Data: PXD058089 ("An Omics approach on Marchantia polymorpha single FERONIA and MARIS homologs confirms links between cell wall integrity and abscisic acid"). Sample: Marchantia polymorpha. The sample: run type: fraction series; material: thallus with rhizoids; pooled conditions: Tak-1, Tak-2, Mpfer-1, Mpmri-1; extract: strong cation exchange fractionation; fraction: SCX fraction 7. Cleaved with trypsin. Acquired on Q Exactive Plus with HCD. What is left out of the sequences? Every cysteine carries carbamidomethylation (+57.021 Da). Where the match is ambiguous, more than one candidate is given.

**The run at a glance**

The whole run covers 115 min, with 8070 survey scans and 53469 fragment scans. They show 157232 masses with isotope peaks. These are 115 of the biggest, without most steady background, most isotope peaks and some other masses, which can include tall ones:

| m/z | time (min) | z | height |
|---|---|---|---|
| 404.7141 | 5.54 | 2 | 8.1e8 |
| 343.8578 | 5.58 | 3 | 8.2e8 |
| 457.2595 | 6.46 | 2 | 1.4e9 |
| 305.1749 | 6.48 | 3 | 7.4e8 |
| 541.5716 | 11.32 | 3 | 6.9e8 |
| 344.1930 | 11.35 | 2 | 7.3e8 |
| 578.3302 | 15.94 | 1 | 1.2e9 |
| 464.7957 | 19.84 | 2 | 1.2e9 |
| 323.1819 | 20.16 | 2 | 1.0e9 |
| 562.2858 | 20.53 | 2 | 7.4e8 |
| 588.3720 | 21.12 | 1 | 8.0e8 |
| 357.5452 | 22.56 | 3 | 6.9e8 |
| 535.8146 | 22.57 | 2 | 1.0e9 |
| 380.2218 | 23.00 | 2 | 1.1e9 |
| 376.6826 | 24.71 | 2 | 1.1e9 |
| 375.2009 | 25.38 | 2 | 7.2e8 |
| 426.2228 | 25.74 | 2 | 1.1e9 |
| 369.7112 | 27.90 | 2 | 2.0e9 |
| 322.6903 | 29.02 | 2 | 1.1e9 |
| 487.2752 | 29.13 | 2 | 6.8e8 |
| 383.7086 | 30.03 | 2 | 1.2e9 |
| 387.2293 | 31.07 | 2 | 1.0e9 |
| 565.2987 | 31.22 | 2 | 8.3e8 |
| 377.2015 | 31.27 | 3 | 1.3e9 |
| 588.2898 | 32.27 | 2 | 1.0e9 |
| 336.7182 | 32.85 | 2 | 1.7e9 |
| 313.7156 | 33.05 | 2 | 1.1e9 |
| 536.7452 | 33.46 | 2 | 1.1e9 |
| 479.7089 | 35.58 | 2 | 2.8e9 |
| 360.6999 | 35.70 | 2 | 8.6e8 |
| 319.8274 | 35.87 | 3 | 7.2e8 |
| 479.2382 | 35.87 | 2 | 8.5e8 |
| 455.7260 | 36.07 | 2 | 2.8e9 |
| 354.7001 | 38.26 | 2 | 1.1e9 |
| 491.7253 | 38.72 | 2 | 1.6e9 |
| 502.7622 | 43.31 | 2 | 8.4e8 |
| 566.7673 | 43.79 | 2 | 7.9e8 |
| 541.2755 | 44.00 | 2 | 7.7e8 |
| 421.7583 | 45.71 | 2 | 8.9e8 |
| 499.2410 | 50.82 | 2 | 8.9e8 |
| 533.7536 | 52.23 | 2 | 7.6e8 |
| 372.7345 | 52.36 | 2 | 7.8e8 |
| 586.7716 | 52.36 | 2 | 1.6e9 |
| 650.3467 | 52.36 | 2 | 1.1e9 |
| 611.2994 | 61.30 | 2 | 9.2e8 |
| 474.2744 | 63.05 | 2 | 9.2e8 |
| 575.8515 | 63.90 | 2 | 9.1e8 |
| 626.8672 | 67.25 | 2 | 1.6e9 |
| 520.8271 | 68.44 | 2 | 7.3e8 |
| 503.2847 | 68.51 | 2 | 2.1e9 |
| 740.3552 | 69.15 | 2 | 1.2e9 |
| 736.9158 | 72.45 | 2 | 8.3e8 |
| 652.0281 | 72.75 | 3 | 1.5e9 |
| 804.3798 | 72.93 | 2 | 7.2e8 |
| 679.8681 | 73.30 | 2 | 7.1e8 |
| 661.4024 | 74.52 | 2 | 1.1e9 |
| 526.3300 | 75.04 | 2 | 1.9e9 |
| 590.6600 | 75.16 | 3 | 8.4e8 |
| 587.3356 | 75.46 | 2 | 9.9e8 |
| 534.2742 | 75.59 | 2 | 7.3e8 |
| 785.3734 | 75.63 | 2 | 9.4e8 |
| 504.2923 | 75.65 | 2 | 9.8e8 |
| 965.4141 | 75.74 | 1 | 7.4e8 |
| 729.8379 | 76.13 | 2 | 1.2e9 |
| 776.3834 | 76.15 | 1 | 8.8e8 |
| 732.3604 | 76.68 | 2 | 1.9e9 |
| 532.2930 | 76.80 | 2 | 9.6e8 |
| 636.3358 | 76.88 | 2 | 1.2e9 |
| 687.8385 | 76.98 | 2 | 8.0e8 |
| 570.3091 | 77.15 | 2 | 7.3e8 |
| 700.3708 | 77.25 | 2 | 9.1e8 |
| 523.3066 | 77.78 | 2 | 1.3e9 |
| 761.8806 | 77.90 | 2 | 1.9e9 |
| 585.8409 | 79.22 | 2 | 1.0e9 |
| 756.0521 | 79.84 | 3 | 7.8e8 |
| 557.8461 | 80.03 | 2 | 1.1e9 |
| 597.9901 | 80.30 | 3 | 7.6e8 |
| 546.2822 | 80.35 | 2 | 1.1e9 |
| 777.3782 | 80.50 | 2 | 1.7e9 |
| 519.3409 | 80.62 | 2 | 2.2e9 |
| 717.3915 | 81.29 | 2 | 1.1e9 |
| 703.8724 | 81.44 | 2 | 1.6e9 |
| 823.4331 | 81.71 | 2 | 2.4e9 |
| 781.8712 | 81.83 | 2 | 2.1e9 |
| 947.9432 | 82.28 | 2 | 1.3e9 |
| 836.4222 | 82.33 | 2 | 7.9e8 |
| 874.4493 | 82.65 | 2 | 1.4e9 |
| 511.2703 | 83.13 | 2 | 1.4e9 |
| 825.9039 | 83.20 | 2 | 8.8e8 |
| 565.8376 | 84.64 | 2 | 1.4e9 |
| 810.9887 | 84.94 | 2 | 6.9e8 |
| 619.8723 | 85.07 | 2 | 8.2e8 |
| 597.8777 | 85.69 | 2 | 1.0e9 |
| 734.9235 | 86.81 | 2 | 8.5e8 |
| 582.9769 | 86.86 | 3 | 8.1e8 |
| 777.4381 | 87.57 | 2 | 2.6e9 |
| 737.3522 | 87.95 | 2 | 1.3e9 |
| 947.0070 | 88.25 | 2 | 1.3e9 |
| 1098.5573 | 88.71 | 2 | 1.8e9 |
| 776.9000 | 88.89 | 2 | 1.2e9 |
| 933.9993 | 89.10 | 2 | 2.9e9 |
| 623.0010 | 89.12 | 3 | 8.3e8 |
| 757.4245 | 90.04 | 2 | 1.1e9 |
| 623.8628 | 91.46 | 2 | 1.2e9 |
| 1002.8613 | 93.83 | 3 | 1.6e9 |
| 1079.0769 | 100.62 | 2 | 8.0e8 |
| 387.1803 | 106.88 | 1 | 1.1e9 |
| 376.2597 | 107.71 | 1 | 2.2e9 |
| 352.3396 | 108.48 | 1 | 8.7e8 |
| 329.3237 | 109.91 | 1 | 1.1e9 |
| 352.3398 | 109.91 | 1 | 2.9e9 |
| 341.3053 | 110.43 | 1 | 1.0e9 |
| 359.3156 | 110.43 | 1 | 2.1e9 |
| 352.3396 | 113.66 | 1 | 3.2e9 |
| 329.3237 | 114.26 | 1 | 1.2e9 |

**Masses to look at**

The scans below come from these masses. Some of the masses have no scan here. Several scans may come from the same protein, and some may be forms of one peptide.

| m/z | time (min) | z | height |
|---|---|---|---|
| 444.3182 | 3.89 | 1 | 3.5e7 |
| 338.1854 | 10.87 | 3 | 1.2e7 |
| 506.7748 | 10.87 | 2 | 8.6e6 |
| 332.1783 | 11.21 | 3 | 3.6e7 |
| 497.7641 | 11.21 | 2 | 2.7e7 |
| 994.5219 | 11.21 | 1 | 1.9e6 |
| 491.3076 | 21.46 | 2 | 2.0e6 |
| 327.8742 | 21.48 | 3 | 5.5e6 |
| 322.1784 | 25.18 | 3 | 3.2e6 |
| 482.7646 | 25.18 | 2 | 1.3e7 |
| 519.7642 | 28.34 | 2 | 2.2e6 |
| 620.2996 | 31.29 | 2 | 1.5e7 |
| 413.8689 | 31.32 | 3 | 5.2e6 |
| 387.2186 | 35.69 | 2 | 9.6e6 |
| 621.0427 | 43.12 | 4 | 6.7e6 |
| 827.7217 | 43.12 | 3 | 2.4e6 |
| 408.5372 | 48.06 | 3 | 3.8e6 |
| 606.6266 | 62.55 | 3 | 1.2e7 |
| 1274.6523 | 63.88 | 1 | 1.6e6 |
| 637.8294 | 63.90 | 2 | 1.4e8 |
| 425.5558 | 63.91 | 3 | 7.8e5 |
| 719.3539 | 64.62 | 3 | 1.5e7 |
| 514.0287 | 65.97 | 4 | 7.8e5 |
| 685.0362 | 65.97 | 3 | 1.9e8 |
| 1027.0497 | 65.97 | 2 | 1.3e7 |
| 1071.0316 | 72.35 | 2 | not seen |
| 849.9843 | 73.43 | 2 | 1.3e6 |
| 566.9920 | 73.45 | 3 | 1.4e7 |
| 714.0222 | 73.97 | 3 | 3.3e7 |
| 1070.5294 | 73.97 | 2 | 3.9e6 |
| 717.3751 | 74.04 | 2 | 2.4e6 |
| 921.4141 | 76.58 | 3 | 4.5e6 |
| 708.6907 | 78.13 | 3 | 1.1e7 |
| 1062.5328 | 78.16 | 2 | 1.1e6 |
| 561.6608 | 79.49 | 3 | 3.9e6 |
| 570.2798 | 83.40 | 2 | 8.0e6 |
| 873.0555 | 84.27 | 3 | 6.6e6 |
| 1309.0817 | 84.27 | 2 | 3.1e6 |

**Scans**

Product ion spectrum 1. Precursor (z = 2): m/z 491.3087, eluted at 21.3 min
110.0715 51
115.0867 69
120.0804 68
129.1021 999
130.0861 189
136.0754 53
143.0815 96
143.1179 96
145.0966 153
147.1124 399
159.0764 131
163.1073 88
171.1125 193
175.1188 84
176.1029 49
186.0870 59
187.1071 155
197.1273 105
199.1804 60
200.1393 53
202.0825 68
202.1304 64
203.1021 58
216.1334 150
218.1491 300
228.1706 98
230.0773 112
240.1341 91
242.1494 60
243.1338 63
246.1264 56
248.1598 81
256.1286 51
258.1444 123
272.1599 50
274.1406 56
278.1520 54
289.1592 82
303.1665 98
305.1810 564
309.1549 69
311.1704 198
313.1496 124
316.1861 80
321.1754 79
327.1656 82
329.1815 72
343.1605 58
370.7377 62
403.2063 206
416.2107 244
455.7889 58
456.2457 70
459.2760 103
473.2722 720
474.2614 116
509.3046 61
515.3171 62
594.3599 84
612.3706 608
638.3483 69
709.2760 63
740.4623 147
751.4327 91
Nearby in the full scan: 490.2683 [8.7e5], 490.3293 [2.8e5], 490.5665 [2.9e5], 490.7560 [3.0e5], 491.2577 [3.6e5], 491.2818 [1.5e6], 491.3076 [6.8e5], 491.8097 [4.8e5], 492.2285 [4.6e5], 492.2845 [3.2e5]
Peaks accounted for:
147.1124 y1 +K
248.1598 y2 +T
515.3171 y5 +PVA
612.3706 y6 +P
740.4623 y7 +K
370.7377 y7^2
455.7889 y9^2 +AV
143.0815 b2 +AA
242.1494 b3 +V
129.1021 y1-18
130.0861 y1-17
594.3599 y6-18
115.0867 a2
272.1599 internal VAT
Candidates:
  AAVKPPVATK (prob. 99%)

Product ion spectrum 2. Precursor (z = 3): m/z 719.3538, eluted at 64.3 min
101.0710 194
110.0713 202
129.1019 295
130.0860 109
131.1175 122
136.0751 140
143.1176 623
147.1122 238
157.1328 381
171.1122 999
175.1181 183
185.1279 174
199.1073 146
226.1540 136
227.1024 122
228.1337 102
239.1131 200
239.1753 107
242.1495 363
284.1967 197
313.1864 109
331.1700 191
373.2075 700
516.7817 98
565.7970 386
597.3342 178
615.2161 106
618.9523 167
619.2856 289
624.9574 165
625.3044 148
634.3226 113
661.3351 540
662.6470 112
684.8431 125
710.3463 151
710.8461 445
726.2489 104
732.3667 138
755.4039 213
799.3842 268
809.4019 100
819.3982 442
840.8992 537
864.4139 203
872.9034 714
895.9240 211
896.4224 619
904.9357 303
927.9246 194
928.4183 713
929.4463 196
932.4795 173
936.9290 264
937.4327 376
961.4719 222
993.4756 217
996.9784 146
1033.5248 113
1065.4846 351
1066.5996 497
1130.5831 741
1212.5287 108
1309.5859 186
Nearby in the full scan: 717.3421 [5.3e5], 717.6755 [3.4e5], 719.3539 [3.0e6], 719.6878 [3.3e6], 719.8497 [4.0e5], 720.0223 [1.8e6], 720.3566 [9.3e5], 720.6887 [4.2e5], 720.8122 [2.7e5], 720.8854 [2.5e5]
Peaks accounted for:
175.1181 y1 +R
661.3351 y5
331.1700 y5^2
732.3667 y6 +A
819.3982 y7 +S
932.4795 y8 +L
1033.5248 y9 +T
1130.5831 y10 +P
565.7970 y10^2
634.3226 y11^2 +H
684.8431 y12^2 +T
799.3842 y14^2 +ND
872.9034 y15^2 +M(ox)
936.9290 y16^2 +Q
624.9574 y16^3
993.4756 y17^2 +I
662.6470 y17^3
171.1122 b2 +VA
284.1967 b3 +I
597.3342 y5-64
755.4039 y7-64
840.8992 y15-64^2
904.9357 y16-64^2
927.9246 y16-18^2
928.4183 y16-17^2
961.4719 y17-64^2
143.1176 a2
157.1328 internal AI-28
185.1279 internal AI
199.1073 internal PT
227.1024 internal PE
239.1131 internal TH
242.1495 internal IQ
313.1864 internal AIQ
373.2075 internal TLSA
101.0710 imm Q
110.0713 imm H
937.4327 y16^2 iso1
Candidates:
  VAIQM(ox)NDTHPTLSAPELM(ox)R (prob. 99%)

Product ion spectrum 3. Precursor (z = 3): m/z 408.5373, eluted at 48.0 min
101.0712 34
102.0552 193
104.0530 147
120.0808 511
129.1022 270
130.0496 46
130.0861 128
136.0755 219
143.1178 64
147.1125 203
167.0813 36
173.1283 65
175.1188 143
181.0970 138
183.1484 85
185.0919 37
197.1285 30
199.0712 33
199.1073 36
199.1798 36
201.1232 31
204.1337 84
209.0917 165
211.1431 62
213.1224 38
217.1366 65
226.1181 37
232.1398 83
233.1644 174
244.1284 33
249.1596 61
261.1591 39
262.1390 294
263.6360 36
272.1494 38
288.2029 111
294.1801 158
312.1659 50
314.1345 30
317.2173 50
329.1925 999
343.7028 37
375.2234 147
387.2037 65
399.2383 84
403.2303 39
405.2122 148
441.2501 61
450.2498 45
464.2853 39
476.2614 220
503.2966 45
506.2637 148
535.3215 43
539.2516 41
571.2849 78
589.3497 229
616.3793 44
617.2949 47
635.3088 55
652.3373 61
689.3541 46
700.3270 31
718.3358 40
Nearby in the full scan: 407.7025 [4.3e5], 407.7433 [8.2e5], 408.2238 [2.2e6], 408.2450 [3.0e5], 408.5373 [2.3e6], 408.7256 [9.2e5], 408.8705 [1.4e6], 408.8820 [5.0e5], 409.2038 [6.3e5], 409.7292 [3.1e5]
Peaks accounted for:
147.1125 y1 +K
262.1390 y2 +D
375.2234 y3 +I
506.2637 y4 +M
635.3088 y5 +E
405.2122 b3 +KFE
718.3358 b6 +PSE
539.2516 b9^2 +MID
129.1022 y1-18
130.0861 y1-17
244.1284 y2-18
617.2949 y5-18
387.2037 b3-18
571.2849 b5-18
700.3270 b6-18
314.1345 internal EPS
102.0552 imm E
104.0530 imm M
120.0808 imm F
Candidates:
  KFEPSEMIDK (prob. 99%)

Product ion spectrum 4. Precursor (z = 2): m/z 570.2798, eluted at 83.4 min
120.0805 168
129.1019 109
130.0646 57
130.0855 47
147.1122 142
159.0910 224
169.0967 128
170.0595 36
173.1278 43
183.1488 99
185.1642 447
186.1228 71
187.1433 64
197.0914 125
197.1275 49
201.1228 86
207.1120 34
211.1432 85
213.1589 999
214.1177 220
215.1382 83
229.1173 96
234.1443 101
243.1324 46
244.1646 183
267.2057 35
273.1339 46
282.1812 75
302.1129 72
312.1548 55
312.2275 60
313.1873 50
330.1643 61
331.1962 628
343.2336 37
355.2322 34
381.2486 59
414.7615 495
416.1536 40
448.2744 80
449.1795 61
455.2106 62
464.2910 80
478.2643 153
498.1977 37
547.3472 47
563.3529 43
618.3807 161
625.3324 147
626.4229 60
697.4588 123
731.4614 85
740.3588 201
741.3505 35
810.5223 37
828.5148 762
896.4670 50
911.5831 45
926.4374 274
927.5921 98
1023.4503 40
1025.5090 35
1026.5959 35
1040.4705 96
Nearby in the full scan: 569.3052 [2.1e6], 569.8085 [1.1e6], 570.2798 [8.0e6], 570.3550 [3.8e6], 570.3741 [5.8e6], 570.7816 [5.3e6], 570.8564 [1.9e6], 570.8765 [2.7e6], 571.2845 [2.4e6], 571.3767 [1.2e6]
Peaks accounted for:
147.1122 y1 +K
234.1443 y2 +S
331.1962 y3 +P
478.2643 y4 +F
625.3324 y5 +F
740.3588 y6 +D
926.4374 y7 +W
1040.4705 y8 +N
214.1177 b2 +VN
129.1019 y1-18
130.0855 y1-17
313.1873 y3-18
455.2106 y7-17^2
1023.4503 y8-17
197.0914 b2-17
498.1977 b4-17
186.1228 a2
416.1536 internal NWD
449.1795 internal WDF
120.0805 imm F
159.0910 imm W
Candidates:
  VNWDFFPSK (prob. 99%)
Probable co-eluting peptide: IDTLAGLIVPK [z=2] - b2 229.1173, y2 244.1646, b3 330.1643, y3 343.2336, y6 626.4229, y7 697.4588, y9 911.5831

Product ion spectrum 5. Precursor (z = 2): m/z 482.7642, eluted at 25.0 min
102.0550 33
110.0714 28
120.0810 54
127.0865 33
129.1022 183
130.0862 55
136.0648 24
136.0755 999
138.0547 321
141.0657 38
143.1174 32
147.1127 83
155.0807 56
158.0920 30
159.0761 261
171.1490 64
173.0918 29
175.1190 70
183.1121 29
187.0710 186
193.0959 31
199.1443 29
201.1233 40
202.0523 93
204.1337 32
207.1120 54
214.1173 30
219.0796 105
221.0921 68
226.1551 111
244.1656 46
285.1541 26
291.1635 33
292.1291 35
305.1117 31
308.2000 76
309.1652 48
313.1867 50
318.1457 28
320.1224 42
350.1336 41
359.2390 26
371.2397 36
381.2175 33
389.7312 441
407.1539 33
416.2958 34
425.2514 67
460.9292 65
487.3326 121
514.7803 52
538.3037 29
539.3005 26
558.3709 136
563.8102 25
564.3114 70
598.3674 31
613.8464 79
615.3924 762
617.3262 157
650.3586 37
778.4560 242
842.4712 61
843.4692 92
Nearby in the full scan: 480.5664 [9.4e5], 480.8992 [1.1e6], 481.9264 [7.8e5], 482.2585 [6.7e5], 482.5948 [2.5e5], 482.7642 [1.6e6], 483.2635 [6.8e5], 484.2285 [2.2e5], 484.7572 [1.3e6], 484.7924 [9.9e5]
Peaks accounted for:
147.1127 y1 +K
416.2958 y3 +LR
487.3326 y4 +A
558.3709 y5 +A
615.3924 y6 +G
308.2000 y6^2
778.4560 y7 +Y
389.7312 y7^2
425.2514 y8^2 +A
187.0710 b2 +DA
350.1336 b3 +Y
407.1539 b4 +G
129.1022 y1-18
130.0862 y1-17
598.3674 y6-17
381.2175 y7-17^2
159.0761 a2
193.0959 internal YG-28
221.0921 internal YG
292.1291 internal AYG
313.1867 internal GAAL
136.0755 imm Y
Candidates:
  DAYGAALRK (prob. 99%)
Probable co-eluting peptide: AM(ox)VVNAPKPGTASGK [z=3] - y2 204.1337, b2 219.0796, y3 291.1635, b3 318.1457, y7 617.3262, y9 842.4712

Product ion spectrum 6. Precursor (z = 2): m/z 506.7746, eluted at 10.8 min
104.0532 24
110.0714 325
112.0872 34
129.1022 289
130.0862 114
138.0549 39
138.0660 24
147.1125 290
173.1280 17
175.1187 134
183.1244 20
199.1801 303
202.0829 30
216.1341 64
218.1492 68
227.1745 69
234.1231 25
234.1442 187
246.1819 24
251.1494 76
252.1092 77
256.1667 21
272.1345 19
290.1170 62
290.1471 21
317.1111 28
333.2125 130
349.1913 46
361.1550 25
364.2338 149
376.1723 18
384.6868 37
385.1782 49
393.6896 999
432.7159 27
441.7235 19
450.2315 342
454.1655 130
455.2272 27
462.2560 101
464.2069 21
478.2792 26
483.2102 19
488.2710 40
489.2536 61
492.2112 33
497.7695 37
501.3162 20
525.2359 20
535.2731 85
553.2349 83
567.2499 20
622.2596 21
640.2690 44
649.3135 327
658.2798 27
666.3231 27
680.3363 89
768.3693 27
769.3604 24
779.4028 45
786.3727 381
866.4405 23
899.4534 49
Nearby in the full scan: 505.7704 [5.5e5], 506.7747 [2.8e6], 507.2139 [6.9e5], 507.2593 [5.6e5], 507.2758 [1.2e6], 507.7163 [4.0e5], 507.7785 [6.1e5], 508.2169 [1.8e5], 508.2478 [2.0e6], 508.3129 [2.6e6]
Peaks accounted for:
147.1125 y1 +K
234.1442 y2 +S
333.2125 y3 +V
535.2731 y5 +SD
649.3135 y6 +N
786.3727 y7 +H
393.6896 y7^2
899.4534 y8 +L
450.2315 y8^2
227.1745 b2 +IL
364.2338 b3 +H
478.2792 b4 +N
680.3363 b6 +SD
779.4028 b7 +V
866.4405 b8 +S
129.1022 y1-18
130.0862 y1-17
216.1341 y2-18
768.3693 y7-18
384.6868 y7-18^2
385.1782 y7-17^2
199.1801 a2
497.7695 precursor-18^2
202.0829 internal NS
251.1494 internal LH
252.1092 internal HN
317.1111 internal NSD
454.1655 internal HNSD
110.0714 imm H
Candidates:
  ILHNSDVSK (prob. 99%)

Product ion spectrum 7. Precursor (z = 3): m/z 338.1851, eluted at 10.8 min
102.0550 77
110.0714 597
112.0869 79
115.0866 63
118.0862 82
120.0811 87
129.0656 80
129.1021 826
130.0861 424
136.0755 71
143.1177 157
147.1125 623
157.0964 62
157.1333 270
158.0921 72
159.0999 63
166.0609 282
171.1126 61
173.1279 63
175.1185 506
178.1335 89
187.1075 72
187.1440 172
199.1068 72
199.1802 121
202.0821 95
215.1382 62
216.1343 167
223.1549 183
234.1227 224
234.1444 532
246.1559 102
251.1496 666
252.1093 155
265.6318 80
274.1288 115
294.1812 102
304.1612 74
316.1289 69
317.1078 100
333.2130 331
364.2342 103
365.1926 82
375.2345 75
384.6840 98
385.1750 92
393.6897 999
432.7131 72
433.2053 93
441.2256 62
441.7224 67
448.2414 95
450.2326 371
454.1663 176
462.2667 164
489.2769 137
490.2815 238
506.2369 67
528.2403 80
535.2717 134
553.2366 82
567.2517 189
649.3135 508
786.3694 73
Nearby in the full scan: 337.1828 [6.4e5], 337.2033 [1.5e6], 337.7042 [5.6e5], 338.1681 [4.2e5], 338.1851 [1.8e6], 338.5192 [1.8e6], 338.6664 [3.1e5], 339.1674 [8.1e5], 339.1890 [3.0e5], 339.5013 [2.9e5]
Same neutral mass as scan 6, in a different charge state and at about the same time. The peaks in common include scan 6's y1, y2, y3, y5, y6, y7, y7^2 and y8^2.
Peaks accounted for:
147.1125 y1 +K
234.1444 y2 +S
333.2130 y3 +V
448.2414 y4 +D
535.2717 y5 +S
649.3135 y6 +N
786.3694 y7 +H
393.6897 y7^2
450.2326 y8^2 +L
364.2342 b3 +ILH
129.1021 y1-18
130.0861 y1-17
216.1343 y2-18
384.6840 y7-18^2
385.1750 y7-17^2
441.2256 y8-18^2
441.7224 y8-17^2
199.1802 a2
187.1075 internal VS
202.0821 internal NS
223.1549 internal LH-28
251.1496 internal LH
252.1093 internal HN
317.1078 internal NSD
365.1926 internal LHN
454.1663 internal HNSD
110.0714 imm H
Candidates:
  ILHNSDVSK (prob. 99%)

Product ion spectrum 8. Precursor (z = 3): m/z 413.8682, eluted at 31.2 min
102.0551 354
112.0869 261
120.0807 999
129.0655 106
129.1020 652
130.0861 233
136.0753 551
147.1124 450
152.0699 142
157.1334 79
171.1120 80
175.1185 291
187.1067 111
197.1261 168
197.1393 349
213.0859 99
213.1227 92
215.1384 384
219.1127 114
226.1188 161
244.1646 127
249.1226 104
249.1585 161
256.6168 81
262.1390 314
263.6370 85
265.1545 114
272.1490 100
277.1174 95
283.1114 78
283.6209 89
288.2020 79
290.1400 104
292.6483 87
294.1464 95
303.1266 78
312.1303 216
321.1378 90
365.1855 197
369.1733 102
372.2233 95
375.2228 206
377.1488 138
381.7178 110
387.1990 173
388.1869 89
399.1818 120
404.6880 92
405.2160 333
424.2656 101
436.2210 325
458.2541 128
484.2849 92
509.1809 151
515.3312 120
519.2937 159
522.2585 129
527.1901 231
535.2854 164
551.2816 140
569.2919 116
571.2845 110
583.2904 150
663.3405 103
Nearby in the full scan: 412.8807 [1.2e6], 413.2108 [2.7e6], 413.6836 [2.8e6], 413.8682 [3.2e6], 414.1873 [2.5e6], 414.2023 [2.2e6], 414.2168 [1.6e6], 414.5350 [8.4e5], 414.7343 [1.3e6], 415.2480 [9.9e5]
Against scan 3, the neutral mass is about 15.99 Da heavier. Shared peaks include scan 3's b3, y1, y2 and y3. Shifted by that mass: that scan's y4 to 522.2585.
Peaks accounted for:
147.1124 y1 +K
262.1390 y2 +D
375.2228 y3 +I
522.2585 y4 +M(ox)
405.2160 b3 +KFE
129.1020 y1-18
130.0861 y1-17
387.1990 b3-18
388.1869 b3-17
571.2845 b5-18
102.0551 imm E
120.0807 imm F
Candidates:
  KFEPSEM(ox)IDK (prob. 99%)

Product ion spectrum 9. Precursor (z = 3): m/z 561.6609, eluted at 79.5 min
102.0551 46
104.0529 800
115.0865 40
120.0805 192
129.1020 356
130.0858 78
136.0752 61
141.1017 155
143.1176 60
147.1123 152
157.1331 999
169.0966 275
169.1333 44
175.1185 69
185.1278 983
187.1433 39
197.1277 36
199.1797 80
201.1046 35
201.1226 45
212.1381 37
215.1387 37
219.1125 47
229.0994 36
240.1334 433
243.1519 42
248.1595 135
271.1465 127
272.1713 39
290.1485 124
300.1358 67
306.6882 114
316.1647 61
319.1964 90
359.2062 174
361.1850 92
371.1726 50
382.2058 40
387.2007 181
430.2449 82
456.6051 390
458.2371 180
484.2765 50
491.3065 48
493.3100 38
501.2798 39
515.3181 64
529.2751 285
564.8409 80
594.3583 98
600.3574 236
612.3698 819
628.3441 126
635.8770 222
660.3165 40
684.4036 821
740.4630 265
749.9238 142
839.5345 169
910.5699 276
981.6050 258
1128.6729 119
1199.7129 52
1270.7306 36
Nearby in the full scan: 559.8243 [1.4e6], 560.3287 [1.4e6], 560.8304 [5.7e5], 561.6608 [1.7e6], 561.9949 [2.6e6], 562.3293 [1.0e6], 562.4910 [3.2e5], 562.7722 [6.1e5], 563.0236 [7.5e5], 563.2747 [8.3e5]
Against scan 1, this peptide measures about 701.36 Da heavier. Recurring here: scan 1's y1, y2, y5, y6 and y7.
Peaks accounted for:
147.1123 y1 +K
248.1595 y2 +T
319.1964 y3 +A
515.3181 y5 +PV
612.3698 y6 +P
306.6882 y6^2
740.4630 y7 +K
839.5345 y8 +V
910.5699 y9 +A
981.6050 y10 +A
491.3065 y10^2
1128.6729 y11 +F
564.8409 y11^2
1199.7129 y12 +A
600.3574 y12^2
635.8770 y13^2 +A
684.4036 y14^2 +P
456.6051 y14^3
749.9238 y15^2 +M
185.1278 b2 +AL
316.1647 b3 +M
129.1020 y1-18
130.0858 y1-17
201.1226 y4-17^2
594.3583 y6-18
157.1331 a2
141.1017 internal PA-28
169.0966 internal PA
169.1333 internal PV-28
197.1277 internal PV
201.1046 internal MP-28
219.1125 internal AF
229.0994 internal MP
240.1334 internal PAA
290.1485 internal AAF
300.1358 internal MPA
361.1850 internal AAFA
371.1726 internal MPAA
387.2007 internal PAAF
458.2371 internal PAAFA
529.2751 internal PAAFAA
104.0529 imm M
120.0805 imm F
Candidates:
  ALMPAAFAAVKPPVATK (prob. 99%)

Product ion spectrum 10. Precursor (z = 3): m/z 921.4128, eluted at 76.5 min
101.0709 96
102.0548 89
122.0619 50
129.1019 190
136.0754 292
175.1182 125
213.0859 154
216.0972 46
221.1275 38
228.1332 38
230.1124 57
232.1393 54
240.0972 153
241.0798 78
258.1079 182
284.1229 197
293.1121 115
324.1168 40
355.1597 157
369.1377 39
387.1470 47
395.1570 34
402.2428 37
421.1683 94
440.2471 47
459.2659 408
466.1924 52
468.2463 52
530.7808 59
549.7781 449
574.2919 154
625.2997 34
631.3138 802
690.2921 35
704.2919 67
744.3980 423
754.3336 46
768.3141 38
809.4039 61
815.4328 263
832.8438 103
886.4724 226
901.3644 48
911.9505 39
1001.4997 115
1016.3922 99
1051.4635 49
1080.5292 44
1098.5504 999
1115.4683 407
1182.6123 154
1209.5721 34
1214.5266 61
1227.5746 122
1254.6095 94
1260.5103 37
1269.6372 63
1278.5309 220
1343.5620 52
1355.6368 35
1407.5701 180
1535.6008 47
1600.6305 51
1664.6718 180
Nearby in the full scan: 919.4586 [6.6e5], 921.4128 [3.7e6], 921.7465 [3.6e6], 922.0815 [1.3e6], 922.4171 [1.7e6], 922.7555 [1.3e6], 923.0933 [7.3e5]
Peaks accounted for:
175.1182 y1 +R
232.1393 y2 +G
402.2428 y4 +GL
459.2659 y5 +G
574.2919 y6 +N(deam)
631.3138 y7 +G
744.3980 y8 +L
815.4328 y9 +A
886.4724 y10 +A
1001.4997 y11 +D
1098.5504 y12 +P
549.7781 y12^2
1355.6368 y14 +QE
625.2997 b5
901.3644 b7 +M(ox)E
1016.3922 b8 +D
1115.4683 b9 +V
1278.5309 b10 +Y
1407.5701 b11 +E
704.2919 b11^2
768.3141 b12^2 +Q
1664.6718 b13 +E
832.8438 b13^2
1080.5292 y12-18
1209.5721 y13-18
1051.4635 b9-64
1214.5266 b10-64
1260.5103 b10-18
213.0859 internal PD
228.1332 internal GGL
230.1124 internal EQ-28
240.0972 internal EQ-18
258.1079 internal EQ
284.1229 internal PDA
293.1121 internal YE
355.1597 internal QEP
369.1377 internal EQE-18
387.1470 internal EQE
421.1683 internal YEQ
468.2463 internal PDAAL
101.0709 imm Q
102.0548 imm E
136.0754 imm Y
Candidates:
  KFGYEM(ox)EDVYEQEPDAALGN(deam)GGLGR (prob. 99%)

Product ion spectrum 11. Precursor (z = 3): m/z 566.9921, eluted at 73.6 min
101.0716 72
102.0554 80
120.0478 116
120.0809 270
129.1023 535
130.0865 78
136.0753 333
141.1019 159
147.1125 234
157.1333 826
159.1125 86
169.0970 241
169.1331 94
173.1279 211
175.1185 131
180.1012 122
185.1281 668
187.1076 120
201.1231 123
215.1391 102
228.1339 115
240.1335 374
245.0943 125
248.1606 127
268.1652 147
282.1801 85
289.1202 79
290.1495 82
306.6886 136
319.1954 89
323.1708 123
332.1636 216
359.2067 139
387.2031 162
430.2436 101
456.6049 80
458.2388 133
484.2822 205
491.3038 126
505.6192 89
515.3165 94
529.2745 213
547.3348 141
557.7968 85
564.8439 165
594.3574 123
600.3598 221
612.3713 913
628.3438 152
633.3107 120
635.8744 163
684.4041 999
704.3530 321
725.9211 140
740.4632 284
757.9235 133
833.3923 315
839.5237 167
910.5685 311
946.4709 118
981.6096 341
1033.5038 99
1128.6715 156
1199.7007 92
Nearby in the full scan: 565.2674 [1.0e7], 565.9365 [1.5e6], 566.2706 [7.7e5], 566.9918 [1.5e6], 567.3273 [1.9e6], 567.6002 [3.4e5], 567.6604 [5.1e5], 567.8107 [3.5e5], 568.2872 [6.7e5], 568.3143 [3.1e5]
Against scan 9, the neutral mass is about 15.99 Da heavier. The peaks in common include scan 9's y10^2, y11, y11^2, y12, y12^2, y13^2, y14^2 and y14^3. Moved by the same mass, divided by the ion's charge: scan 9's b3 to 332.1636, y15^2 to 757.9235.
Peaks accounted for:
147.1125 y1 +K
248.1606 y2 +T
319.1954 y3 +A
515.3165 y5 +PV
612.3713 y6 +P
306.6886 y6^2
740.4632 y7 +K
839.5237 y8 +V
910.5685 y9 +A
981.6096 y10 +A
491.3038 y10^2
1128.6715 y11 +F
564.8439 y11^2
1199.7007 y12 +A
600.3598 y12^2
635.8744 y13^2 +A
684.4041 y14^2 +P
456.6049 y14^3
757.9235 y15^2 +M(ox)
505.6192 y15^3
185.1281 b2 +AL
332.1636 b3 +M(ox)
129.1023 y1-18
130.0865 y1-17
201.1231 y4-17^2
594.3574 y6-18
725.9211 y15-64^2
268.1652 b3-64
157.1333 a2
141.1019 internal PA-28
169.0970 internal PA
240.1335 internal PAA
245.0943 internal M(ox)P
290.1495 internal AAF
387.2031 internal PAAF
458.2388 internal PAAFA
529.2745 internal PAAFAA
120.0809 imm F
Candidates:
  ALM(ox)PAAFAAVKPPVATK (prob. 99%)

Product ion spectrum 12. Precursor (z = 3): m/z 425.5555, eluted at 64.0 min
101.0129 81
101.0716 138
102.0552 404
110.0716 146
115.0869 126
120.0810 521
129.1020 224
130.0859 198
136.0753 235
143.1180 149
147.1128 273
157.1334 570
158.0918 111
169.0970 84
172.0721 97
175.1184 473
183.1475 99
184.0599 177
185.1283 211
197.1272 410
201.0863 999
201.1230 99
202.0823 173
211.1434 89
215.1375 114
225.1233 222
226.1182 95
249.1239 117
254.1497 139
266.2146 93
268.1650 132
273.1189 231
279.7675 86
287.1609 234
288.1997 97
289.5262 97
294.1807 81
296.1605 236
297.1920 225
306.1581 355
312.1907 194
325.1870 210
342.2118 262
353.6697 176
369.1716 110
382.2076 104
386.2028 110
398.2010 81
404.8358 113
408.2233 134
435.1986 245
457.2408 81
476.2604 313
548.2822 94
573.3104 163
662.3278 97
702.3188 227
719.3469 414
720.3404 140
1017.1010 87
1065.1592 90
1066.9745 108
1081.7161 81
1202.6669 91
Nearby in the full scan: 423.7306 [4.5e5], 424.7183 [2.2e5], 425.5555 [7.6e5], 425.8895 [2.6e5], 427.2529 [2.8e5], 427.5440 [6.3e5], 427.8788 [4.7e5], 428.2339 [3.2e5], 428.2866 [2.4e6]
Peaks accounted for:
175.1184 y1 +R
306.1581 y2 +M
435.1986 y3 +E
548.2822 y4 +L
662.3278 y5 +N
719.3469 y6 +G
185.1283 b2 +AL
386.2028 b4 +SN
457.2408 b5 +A
158.0918 y1-17
702.3188 y6-17
254.1497 b3-18
369.1716 b4-17
157.1334 a2
273.1189 internal SNA
102.0552 imm E
Candidates:
  ALSNAVGNLEMR (prob. 99%)

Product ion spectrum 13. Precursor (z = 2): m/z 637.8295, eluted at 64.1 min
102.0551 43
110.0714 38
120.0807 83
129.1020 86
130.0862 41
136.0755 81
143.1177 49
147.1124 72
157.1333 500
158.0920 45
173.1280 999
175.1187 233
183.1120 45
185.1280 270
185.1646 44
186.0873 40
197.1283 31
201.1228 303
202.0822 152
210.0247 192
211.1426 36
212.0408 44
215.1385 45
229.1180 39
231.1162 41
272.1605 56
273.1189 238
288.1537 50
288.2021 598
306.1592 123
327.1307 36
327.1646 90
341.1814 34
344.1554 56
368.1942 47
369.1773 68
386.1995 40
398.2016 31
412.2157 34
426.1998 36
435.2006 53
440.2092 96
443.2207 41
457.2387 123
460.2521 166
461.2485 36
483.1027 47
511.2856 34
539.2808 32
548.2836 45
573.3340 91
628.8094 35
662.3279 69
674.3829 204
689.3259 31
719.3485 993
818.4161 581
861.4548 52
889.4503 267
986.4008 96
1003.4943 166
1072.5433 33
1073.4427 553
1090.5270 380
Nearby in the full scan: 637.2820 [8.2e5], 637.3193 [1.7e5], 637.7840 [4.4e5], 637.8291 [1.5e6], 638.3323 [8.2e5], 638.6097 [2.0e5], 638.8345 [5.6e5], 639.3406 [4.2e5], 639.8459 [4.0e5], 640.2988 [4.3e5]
Same neutral mass as scan 12, in a different charge state and at about the same time. Shared peaks include that scan's b4, b5, y1, y2, y3, y4, y5 and y6.
Peaks accounted for:
175.1187 y1 +R
306.1592 y2 +M
435.2006 y3 +E
548.2836 y4 +L
662.3279 y5 +N
719.3485 y6 +G
818.4161 y7 +V
889.4503 y8 +A
1003.4943 y9 +N
1090.5270 y10 +S
185.1280 b2 +AL
272.1605 b3 +S
386.1995 b4 +N
457.2387 b5 +A
158.0920 y1-17
368.1942 b4-18
369.1773 b4-17
440.2092 b5-17
539.2808 b6-17
157.1333 a2
173.1280 internal LS-28
183.1120 internal LS-18
186.0873 internal NA
201.1228 internal LS
202.0822 internal SN
273.1189 internal SNA
102.0551 imm E
Candidates:
  ALSNAVGNLEMR (prob. 99%)

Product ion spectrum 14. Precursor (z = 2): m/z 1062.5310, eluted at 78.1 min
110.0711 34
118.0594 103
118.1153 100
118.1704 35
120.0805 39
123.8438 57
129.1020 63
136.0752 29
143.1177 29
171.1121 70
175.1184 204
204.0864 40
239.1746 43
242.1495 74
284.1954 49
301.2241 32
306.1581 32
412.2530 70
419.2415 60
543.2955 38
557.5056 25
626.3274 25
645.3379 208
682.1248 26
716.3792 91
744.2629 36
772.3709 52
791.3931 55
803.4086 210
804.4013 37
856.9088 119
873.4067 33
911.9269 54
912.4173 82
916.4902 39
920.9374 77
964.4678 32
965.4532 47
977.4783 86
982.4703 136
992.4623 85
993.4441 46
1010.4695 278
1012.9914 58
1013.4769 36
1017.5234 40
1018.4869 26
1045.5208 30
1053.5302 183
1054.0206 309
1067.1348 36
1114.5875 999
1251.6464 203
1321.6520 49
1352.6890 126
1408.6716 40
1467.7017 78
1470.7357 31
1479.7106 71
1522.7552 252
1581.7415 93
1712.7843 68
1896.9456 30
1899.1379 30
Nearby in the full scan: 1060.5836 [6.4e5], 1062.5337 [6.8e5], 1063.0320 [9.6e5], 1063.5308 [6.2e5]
Relative to scan 2, this peptide measures about 31.99 Da lighter. Recurring here: scan 2's b2, b3 and y1. Moved by the same mass, divided by the ion's charge: that scan's y15^2 to 856.9088, y16^2 to 920.9374, y17^2 to 977.4783.
Peaks accounted for:
175.1184 y1 +R
306.1581 y2 +M
419.2415 y3 +L
645.3379 y5 +PE
716.3792 y6 +A
803.4086 y7 +S
916.4902 y8 +L
1017.5234 y9 +T
1114.5875 y10 +P
1251.6464 y11 +H
626.3274 y11^2
1352.6890 y12 +T
1467.7017 y13 +D
1581.7415 y14 +N
791.3931 y14^2
1712.7843 y15 +M
856.9088 y15^2
920.9374 y16^2 +Q
977.4783 y17^2 +I
1012.9914 y18^2 +A
171.1121 b2 +VA
284.1954 b3 +I
412.2530 b4 +Q
543.2955 b5 +M
772.3709 b7 +ND
873.4067 b8 +T
1010.4695 b9 +H
1321.6520 b12 +PTL
1408.6716 b13 +S
1479.7106 b14 +A
911.9269 y16-18^2
912.4173 y16-17^2
992.4623 b9-18
993.4441 b9-17
143.1177 a2
982.4703 a9
1053.5302 precursor-18^2
1054.0206 precursor-17^2
242.1495 internal IQ
110.0711 imm H
Candidates:
  VAIQMNDTHPTLSAPELMR (prob. 99%)

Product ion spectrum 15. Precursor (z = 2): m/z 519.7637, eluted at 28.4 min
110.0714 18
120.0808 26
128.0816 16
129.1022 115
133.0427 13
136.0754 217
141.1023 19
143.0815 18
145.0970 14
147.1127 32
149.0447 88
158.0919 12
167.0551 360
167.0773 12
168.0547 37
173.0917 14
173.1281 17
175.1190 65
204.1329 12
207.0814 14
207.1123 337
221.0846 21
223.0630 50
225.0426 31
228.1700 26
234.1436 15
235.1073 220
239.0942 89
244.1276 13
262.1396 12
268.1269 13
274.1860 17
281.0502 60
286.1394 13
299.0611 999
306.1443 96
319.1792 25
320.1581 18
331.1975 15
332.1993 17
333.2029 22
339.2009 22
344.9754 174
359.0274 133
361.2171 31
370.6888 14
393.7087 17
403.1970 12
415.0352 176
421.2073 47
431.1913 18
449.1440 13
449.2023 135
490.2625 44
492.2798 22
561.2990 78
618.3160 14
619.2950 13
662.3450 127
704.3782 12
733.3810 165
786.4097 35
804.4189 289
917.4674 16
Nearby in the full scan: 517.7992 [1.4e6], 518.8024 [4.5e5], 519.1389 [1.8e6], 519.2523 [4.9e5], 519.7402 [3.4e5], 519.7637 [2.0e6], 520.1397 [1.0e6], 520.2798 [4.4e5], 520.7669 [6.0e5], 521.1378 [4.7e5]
Peaks accounted for:
175.1190 y1 +R
274.1860 y2 +V
361.2171 y3 +S
490.2625 y4 +E
561.2990 y5 +A
662.3450 y6 +T
733.3810 y7 +A
804.4189 y8 +A
235.1073 b2 +AY
306.1443 b3 +A
158.0919 y1-17
786.4097 y8-18
393.7087 y8-18^2
207.1123 a2
244.1276 internal AAT
136.0754 imm Y
Candidates:
  AYAATAESVR (prob. 99%)

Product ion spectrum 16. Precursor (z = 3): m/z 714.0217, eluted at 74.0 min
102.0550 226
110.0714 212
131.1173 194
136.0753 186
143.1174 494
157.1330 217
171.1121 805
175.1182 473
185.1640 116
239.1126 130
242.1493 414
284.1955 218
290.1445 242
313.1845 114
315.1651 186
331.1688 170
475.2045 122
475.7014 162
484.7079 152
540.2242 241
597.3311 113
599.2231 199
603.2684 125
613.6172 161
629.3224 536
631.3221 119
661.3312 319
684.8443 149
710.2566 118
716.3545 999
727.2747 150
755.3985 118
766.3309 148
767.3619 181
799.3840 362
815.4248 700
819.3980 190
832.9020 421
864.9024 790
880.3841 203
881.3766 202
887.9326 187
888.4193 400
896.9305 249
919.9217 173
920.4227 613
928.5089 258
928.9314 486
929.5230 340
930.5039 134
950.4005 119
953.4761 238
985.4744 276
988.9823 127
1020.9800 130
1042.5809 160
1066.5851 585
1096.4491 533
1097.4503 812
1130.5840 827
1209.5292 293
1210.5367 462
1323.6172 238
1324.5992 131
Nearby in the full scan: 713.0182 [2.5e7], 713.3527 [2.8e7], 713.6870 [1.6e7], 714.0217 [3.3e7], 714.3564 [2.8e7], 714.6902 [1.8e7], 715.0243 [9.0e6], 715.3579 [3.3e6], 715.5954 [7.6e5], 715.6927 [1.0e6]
Relative to scan 2, the neutral mass is about 16.00 Da lighter. The peaks in common include scan 2's b3, y1, y5, y5^2, y7, y10, y12^2 and y14^2. Shifted by that mass, divided by the ion's charge: that scan's y15^2 to 864.9024, y16^2 to 928.9314, y17^2 to 985.4744.
Peaks accounted for:
175.1182 y1 +R
661.3312 y5
331.1688 y5^2
819.3980 y7 +SA
1130.5840 y10 +PTL
684.8443 y12^2 +TH
799.3840 y14^2 +ND
864.9024 y15^2 +M
928.9314 y16^2 +Q
985.4744 y17^2 +I
171.1121 b2 +VA
284.1955 b3 +I
597.3311 y5-64
755.3985 y7-64
1066.5851 y10-64
832.9020 y15-64^2
896.9305 y16-64^2
919.9217 y16-18^2
920.4227 y16-17^2
953.4761 y17-64^2
143.1174 a2
313.1845 internal AIQ
102.0550 imm E
110.0714 imm H
Candidates:
  VAIQMNDTHPTLSAPELM(ox)R (prob. 99%)

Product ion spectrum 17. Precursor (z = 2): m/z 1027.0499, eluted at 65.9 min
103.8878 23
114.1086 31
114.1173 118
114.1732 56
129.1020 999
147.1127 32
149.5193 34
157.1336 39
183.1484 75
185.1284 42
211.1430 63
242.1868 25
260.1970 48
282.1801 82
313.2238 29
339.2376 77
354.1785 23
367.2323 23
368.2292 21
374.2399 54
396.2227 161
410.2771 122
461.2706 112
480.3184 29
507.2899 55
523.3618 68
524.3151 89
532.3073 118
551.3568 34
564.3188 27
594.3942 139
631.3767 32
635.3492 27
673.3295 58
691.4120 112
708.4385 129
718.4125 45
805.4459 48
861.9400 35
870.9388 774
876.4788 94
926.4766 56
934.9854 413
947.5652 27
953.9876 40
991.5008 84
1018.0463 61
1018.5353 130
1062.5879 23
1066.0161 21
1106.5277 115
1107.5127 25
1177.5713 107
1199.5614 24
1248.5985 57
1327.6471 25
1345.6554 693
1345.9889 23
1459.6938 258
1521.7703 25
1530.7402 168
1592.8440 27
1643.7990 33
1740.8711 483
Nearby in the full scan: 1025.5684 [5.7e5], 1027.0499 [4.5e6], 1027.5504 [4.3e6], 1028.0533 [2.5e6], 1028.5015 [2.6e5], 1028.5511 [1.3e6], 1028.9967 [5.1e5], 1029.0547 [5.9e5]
Peaks accounted for:
147.1127 y1 +K
260.1970 y2 +I
374.2399 y3 +N
461.2706 y4 +S
532.3073 y5 +A
631.3767 y6 +V
718.4125 y7 +S
805.4459 y8 +S
876.4788 y9 +A
991.5008 y10 +D
1106.5277 y11 +D
1177.5713 y12 +A
1248.5985 y13 +A
1345.6554 y14 +P
673.3295 y14^2
1459.6938 y15 +N
1530.7402 y16 +A
1643.7990 y17 +I
1740.8711 y18 +P
870.9388 y18^2
934.9854 y19^2 +K
185.1284 b2 +AI
313.2238 b3 +K
410.2771 b4 +P
523.3618 b5 +I
594.3942 b6 +A
708.4385 b7 +N
947.5652 b10 +PAA
1062.5879 b11 +D
1521.7703 b16
1592.8440 b17 +A
953.9876 b20^2 +SNI
129.1020 y1-18
242.1868 y2-18
1327.6471 y14-18
861.9400 y18-18^2
926.4766 y19-17^2
691.4120 b7-17
157.1336 a2
1018.0463 precursor-18^2
1018.5353 precursor-17^2
183.1484 internal PI-28
211.1430 internal PI
282.1801 internal PIA
339.2376 internal IKP
354.1785 internal ANPA
396.2227 internal PIAN
Candidates:
  AIKPIANPAADDASSVASNIK (prob. 99%)

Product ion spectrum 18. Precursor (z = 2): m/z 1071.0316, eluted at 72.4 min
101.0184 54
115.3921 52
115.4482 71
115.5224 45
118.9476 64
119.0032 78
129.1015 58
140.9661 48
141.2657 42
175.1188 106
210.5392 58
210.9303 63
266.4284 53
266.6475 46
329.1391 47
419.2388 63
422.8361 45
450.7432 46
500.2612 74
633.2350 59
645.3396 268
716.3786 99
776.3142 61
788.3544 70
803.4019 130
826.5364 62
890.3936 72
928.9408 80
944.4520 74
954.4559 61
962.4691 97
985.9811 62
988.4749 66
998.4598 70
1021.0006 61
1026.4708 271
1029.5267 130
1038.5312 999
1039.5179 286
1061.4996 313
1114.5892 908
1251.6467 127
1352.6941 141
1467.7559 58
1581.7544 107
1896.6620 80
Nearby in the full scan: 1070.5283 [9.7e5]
Peaks accounted for:
175.1188 y1 +R
419.2388 y3 +LM
645.3396 y5 +PE
716.3786 y6 +A
803.4019 y7 +S
1114.5892 y10 +PTL
1251.6467 y11 +H
1352.6941 y12 +T
1581.7544 y14 +ND
928.9408 y16^2 +QM(ox)
1021.0006 y18^2 +AI
788.3544 b7
1026.4708 b9 +TH
500.2612 y9-18^2
962.4691 b9-64
1038.5312 precursor-64^2
Candidates:
  VAIQM(ox)NDTHPTLSAPELMR via the M+1 peak (prob. 99%)

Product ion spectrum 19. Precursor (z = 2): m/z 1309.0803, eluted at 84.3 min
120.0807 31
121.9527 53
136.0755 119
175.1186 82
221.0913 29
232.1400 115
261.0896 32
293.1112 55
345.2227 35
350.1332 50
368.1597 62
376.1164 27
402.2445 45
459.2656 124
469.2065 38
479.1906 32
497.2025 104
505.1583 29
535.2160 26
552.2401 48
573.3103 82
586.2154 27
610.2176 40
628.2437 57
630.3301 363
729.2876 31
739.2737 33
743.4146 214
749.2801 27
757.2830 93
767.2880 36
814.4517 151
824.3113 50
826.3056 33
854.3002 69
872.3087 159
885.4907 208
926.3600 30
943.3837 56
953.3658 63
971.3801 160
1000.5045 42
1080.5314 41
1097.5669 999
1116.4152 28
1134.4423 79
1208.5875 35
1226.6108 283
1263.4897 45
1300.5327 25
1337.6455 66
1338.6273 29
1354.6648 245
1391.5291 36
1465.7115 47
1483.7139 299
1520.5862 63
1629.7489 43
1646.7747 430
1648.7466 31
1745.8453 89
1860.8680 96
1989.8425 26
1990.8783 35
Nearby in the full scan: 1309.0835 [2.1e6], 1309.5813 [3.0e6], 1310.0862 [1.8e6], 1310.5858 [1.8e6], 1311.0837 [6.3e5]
Relative to scan 10, the neutral mass is about 145.07 Da lighter. The peaks in common include that scan's y1, y2, y4 and y5.
Peaks accounted for:
175.1186 y1 +R
232.1400 y2 +G
345.2227 y3 +L
402.2445 y4 +G
459.2656 y5 +G
573.3103 y6 +N
630.3301 y7 +G
743.4146 y8 +L
814.4517 y9 +A
885.4907 y10 +A
1097.5669 y12 +PD
1226.6108 y13 +E
1354.6648 y14 +Q
1483.7139 y15 +E
1646.7747 y16 +Y
1745.8453 y17 +V
1860.8680 y18 +D
368.1597 b3 +FGY
497.2025 b4 +E
628.2437 b5 +M
757.2830 b6 +E
872.3087 b7 +D
971.3801 b8 +V
1134.4423 b9 +Y
1263.4897 b10 +E
1520.5862 b12 +QE
1080.5314 y12-17
1337.6455 y14-17
1465.7115 y15-18
1629.7489 y16-17
479.1906 b4-18
739.2737 b6-18
854.3002 b7-18
953.3658 b8-18
469.2065 a4
729.2876 a6
943.3837 a8
221.0913 internal GY
261.0896 internal EM
293.1112 internal YE
350.1332 internal GYE
376.1164 internal MED
505.1583 internal EMED
120.0807 imm F
136.0755 imm Y
Candidates:
  FGYEMEDVYEQEPDAALGNGGLGR (prob. 99%)

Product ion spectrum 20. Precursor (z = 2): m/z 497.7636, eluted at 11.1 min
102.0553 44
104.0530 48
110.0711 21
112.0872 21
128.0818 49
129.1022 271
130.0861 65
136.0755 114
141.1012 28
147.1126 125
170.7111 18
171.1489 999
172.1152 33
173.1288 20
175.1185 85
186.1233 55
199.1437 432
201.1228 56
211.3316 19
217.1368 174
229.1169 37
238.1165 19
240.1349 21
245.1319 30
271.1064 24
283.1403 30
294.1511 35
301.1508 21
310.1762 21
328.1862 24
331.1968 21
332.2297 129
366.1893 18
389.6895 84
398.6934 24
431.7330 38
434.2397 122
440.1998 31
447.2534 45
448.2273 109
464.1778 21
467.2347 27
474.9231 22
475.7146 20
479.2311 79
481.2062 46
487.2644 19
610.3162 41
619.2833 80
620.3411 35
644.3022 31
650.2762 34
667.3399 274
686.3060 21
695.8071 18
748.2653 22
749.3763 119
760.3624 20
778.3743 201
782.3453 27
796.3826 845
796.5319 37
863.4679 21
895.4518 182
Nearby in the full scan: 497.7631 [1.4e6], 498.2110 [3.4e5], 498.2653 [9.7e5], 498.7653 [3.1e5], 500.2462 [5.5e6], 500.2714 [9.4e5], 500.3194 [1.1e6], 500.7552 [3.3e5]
Peaks accounted for:
147.1126 y1 +K
332.2297 y3 +GK
447.2534 y4 +D
610.3162 y5 +Y
667.3399 y6 +G
796.3826 y7 +E
398.6934 y7^2
895.4518 y8 +V
448.2273 y8^2
199.1437 b2 +VV
328.1862 b3 +E
129.1022 y1-18
130.0861 y1-17
778.3743 y7-18
389.6895 y7-18^2
310.1762 b3-18
171.1489 a2
186.1233 internal GK
201.1228 internal VE-28
229.1169 internal VE
301.1508 internal DGK
102.0553 imm E
136.0755 imm Y
Candidates:
  VVEGYDGKK (prob. 99%)

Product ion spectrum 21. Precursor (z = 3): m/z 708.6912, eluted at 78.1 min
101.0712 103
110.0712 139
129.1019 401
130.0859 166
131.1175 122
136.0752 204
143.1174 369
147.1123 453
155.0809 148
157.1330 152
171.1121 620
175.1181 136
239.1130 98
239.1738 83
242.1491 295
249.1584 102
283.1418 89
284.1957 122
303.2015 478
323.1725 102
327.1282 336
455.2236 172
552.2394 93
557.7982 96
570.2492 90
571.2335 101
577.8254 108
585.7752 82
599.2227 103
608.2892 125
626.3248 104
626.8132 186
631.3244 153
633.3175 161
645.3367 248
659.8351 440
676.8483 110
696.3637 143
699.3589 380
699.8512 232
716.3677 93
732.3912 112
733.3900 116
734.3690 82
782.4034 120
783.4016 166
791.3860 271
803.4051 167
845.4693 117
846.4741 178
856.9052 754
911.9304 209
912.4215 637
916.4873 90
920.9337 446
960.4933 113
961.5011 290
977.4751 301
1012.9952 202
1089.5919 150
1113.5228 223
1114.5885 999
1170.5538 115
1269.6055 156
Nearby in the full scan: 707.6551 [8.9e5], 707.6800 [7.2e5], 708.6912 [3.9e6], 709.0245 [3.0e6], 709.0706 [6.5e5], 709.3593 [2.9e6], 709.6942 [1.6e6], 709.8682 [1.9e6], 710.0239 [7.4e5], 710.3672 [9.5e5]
The same neutral mass as scan 14, in a different charge state and at about the same time. Recurring here: that scan's y8, y10, y11^2, y14^2, y15^2, y16^2, y17^2 and y18^2.
Peaks accounted for:
175.1181 y1 +R
645.3367 y5
323.1725 y5^2
716.3677 y6 +A
803.4051 y7 +S
916.4873 y8 +L
1114.5885 y10 +PT
557.7982 y10^2
626.3248 y11^2 +H
676.8483 y12^2 +T
734.3690 y13^2 +D
791.3860 y14^2 +N
856.9052 y15^2 +M
920.9337 y16^2 +Q
977.4751 y17^2 +I
1012.9952 y18^2 +A
171.1121 b2 +VA
284.1957 b3 +I
911.9304 y16-18^2
912.4215 y16-17^2
143.1174 a2
239.1130 internal TH
242.1491 internal IQ
101.0712 imm Q
110.0712 imm H
Candidates:
  VAIQMNDTHPTLSAPELMR (prob. 99%)

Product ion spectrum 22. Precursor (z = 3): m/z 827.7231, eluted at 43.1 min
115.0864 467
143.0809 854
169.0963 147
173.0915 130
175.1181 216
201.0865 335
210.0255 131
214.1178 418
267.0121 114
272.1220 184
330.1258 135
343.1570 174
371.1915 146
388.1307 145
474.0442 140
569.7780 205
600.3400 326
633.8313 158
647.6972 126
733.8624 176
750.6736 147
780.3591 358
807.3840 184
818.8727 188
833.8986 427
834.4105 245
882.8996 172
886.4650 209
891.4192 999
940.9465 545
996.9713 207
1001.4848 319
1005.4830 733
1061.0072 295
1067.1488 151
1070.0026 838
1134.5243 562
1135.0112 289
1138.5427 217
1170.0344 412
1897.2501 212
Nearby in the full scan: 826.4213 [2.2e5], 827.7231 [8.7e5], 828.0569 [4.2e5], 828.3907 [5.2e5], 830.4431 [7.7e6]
Peaks accounted for:
175.1181 y1 +R
600.3400 y5
886.4650 y8 +ASQ
1001.4848 y9 +D
1138.5427 y10 +H
569.7780 y10^2
633.8313 y11^2 +K
733.8624 y13^2 +AE
833.8986 y15^2 +EA
891.4192 y16^2 +D
940.9465 y17^2 +V
1005.4830 y18^2 +E
1070.0026 y19^2 +E
1134.5243 y20^2 +E
1170.0344 y21^2 +A
780.3591 y21^3
143.0809 b2 +AA
214.1178 b3 +A
343.1570 b4 +E
882.8996 y16-17^2
996.9713 y18-17^2
1061.0072 y19-18^2
115.0864 a2
173.0915 internal AE-28
201.0865 internal AE
272.1220 internal AAE
330.1258 internal AEE
388.1307 internal EEE
Candidates:
  AAAEEEVDEAAEKHDASQPQTVR (prob. 99%)

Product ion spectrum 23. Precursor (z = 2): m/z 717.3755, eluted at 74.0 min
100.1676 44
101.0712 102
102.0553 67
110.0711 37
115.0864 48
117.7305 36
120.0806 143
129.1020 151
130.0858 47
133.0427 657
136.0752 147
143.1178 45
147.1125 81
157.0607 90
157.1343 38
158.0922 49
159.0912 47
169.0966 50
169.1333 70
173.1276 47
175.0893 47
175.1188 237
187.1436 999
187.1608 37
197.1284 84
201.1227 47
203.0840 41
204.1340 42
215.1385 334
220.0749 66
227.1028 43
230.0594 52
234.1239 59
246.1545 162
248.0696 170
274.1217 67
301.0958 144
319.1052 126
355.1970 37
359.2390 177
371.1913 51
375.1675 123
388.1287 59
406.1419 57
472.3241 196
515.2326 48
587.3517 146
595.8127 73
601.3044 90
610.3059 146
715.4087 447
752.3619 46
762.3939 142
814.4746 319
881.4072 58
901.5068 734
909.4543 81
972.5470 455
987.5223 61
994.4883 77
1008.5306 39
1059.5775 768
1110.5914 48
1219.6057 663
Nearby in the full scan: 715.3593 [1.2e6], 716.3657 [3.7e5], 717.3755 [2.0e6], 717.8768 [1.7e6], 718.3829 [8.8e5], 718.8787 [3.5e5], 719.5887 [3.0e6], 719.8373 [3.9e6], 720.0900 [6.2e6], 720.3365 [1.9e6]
Peaks accounted for:
175.1188 y1 +R
246.1545 y2 +A
359.2390 y3 +I
472.3241 y4 +I
587.3517 y5 +D
715.4087 y6 +Q
814.4746 y7 +V
901.5068 y8 +S
972.5470 y9 +A
1059.5775 y10 +S
1219.6057 y11 +C
610.3059 y11^2
215.1385 b2 +TL
375.1675 b3 +C
158.0922 y1-17
601.3044 y11-18^2
197.1284 b2-18
515.2326 b5-18
187.1436 a2
220.0749 internal CS-28
230.0594 internal CS-18
248.0696 internal CS
274.1217 internal LC
301.0958 internal CSA-18
319.1052 internal CSA
101.0712 imm Q
133.0427 imm C(cam)
Candidates:
  TLCSASVQDIIAR (prob. 99%)

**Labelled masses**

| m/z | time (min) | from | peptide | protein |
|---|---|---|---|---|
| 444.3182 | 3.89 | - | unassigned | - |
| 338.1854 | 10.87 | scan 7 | ILHNSDVSK | Alpha-1,4 glucan phosphorylase (A0A176WM91) |
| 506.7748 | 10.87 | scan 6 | ILHNSDVSK | Alpha-1,4 glucan phosphorylase (A0A176WM91) |
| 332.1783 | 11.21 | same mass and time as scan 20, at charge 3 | VVEGYDGKK | Alpha-1,4 glucan phosphorylase (A0A176WM91) |
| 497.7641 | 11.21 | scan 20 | VVEGYDGKK | Alpha-1,4 glucan phosphorylase (A0A176WM91) |
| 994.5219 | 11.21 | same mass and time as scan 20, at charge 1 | VVEGYDGKK | Alpha-1,4 glucan phosphorylase (A0A176WM91) |
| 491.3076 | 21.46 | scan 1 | AAVKPPVATK | Alpha-1,4 glucan phosphorylase (A0A176WM91) |
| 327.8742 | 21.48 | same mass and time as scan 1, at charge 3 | AAVKPPVATK | Alpha-1,4 glucan phosphorylase (A0A176WM91) |
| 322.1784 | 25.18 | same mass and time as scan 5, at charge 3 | DAYGAALRK | Alpha-1,4 glucan phosphorylase (A0A176WM91) |
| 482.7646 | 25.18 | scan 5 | DAYGAALRK | Alpha-1,4 glucan phosphorylase (A0A176WM91) |
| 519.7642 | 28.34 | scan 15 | AYAATAESVR | Alpha-1,4 glucan phosphorylase (A0A176WM91) |
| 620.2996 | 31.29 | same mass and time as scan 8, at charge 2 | KFEPSEM(ox)IDK | Alpha-1,4 glucan phosphorylase (A0A176WM91) |
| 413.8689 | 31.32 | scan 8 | KFEPSEM(ox)IDK | Alpha-1,4 glucan phosphorylase (A0A176WM91) |
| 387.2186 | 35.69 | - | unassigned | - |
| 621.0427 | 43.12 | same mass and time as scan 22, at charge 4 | AAAEEEVDEAAEKHDASQPQTVR | Alpha-1,4 glucan phosphorylase (A0A176WM91) |
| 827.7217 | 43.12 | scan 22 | AAAEEEVDEAAEKHDASQPQTVR | Alpha-1,4 glucan phosphorylase (A0A176WM91) |
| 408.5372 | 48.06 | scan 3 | KFEPSEMIDK | Alpha-1,4 glucan phosphorylase (A0A176WM91) |
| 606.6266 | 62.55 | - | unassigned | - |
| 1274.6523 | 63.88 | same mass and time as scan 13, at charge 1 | ALSNAVGNLEMR | Alpha-1,4 glucan phosphorylase (A0A176WM91) |
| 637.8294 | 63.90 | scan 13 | ALSNAVGNLEMR | Alpha-1,4 glucan phosphorylase (A0A176WM91) |
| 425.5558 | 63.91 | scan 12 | ALSNAVGNLEMR | Alpha-1,4 glucan phosphorylase (A0A176WM91) |
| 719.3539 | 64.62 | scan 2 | VAIQM(ox)NDTHPTLSAPELM(ox)R | Alpha-1,4 glucan phosphorylase (A0A176WM91) |
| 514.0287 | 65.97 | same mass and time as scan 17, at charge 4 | AIKPIANPAADDASSVASNIK | Alpha-1,4 glucan phosphorylase (A0A176WM91) |
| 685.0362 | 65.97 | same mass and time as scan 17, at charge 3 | AIKPIANPAADDASSVASNIK | Alpha-1,4 glucan phosphorylase (A0A176WM91) |
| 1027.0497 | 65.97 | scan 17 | AIKPIANPAADDASSVASNIK | Alpha-1,4 glucan phosphorylase (A0A176WM91) |
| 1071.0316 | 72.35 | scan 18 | VAIQM(ox)NDTHPTLSAPELMR via the M+1 peak | Alpha-1,4 glucan phosphorylase (A0A176WM91) |
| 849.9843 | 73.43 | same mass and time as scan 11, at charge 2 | ALM(ox)PAAFAAVKPPVATK | Alpha-1,4 glucan phosphorylase (A0A176WM91) |
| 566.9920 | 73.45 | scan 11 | ALM(ox)PAAFAAVKPPVATK | Alpha-1,4 glucan phosphorylase (A0A176WM91) |
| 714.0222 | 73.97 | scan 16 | VAIQMNDTHPTLSAPELM(ox)R | Alpha-1,4 glucan phosphorylase (A0A176WM91) |
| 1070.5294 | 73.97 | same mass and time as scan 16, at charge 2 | VAIQMNDTHPTLSAPELM(ox)R | Alpha-1,4 glucan phosphorylase (A0A176WM91) |
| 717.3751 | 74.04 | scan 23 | TLCSASVQDIIAR | Alpha-1,4 glucan phosphorylase (A0A176WM91) |
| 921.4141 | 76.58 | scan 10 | KFGYEM(ox)EDVYEQEPDAALGN(deam)GGLGR | Alpha-1,4 glucan phosphorylase (A0A176WM91) |
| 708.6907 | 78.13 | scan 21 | VAIQMNDTHPTLSAPELMR | Alpha-1,4 glucan phosphorylase (A0A176WM91) |
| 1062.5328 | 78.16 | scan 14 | VAIQMNDTHPTLSAPELMR | Alpha-1,4 glucan phosphorylase (A0A176WM91) |
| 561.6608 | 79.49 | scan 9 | ALMPAAFAAVKPPVATK | Alpha-1,4 glucan phosphorylase (A0A176WM91) |
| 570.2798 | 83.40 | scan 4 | VNWDFFPSK | Alpha-1,4 glucan phosphorylase (A0A176WM91) |
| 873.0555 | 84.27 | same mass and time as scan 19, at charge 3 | FGYEMEDVYEQEPDAALGNGGLGR | Alpha-1,4 glucan phosphorylase (A0A176WM91) |
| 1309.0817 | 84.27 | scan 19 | FGYEMEDVYEQEPDAALGNGGLGR | Alpha-1,4 glucan phosphorylase (A0A176WM91) |

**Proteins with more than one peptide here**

- Scans 1, 2, 3, 4, 5, 6, 7, 8, 9, 10, 11, 12, 13, 14, 15, 16, 17, 18, 19, 20, 21, 22 and 23: 15 peptides of Alpha-1,4 glucan phosphorylase (AXG93_4145s1050, A0A176WM91). These scans cover residues 76-96, 115-124, 158-202, 270-278, 364-376, 388-415, 483-492, 498-506 and 510-549 of its 948 residues.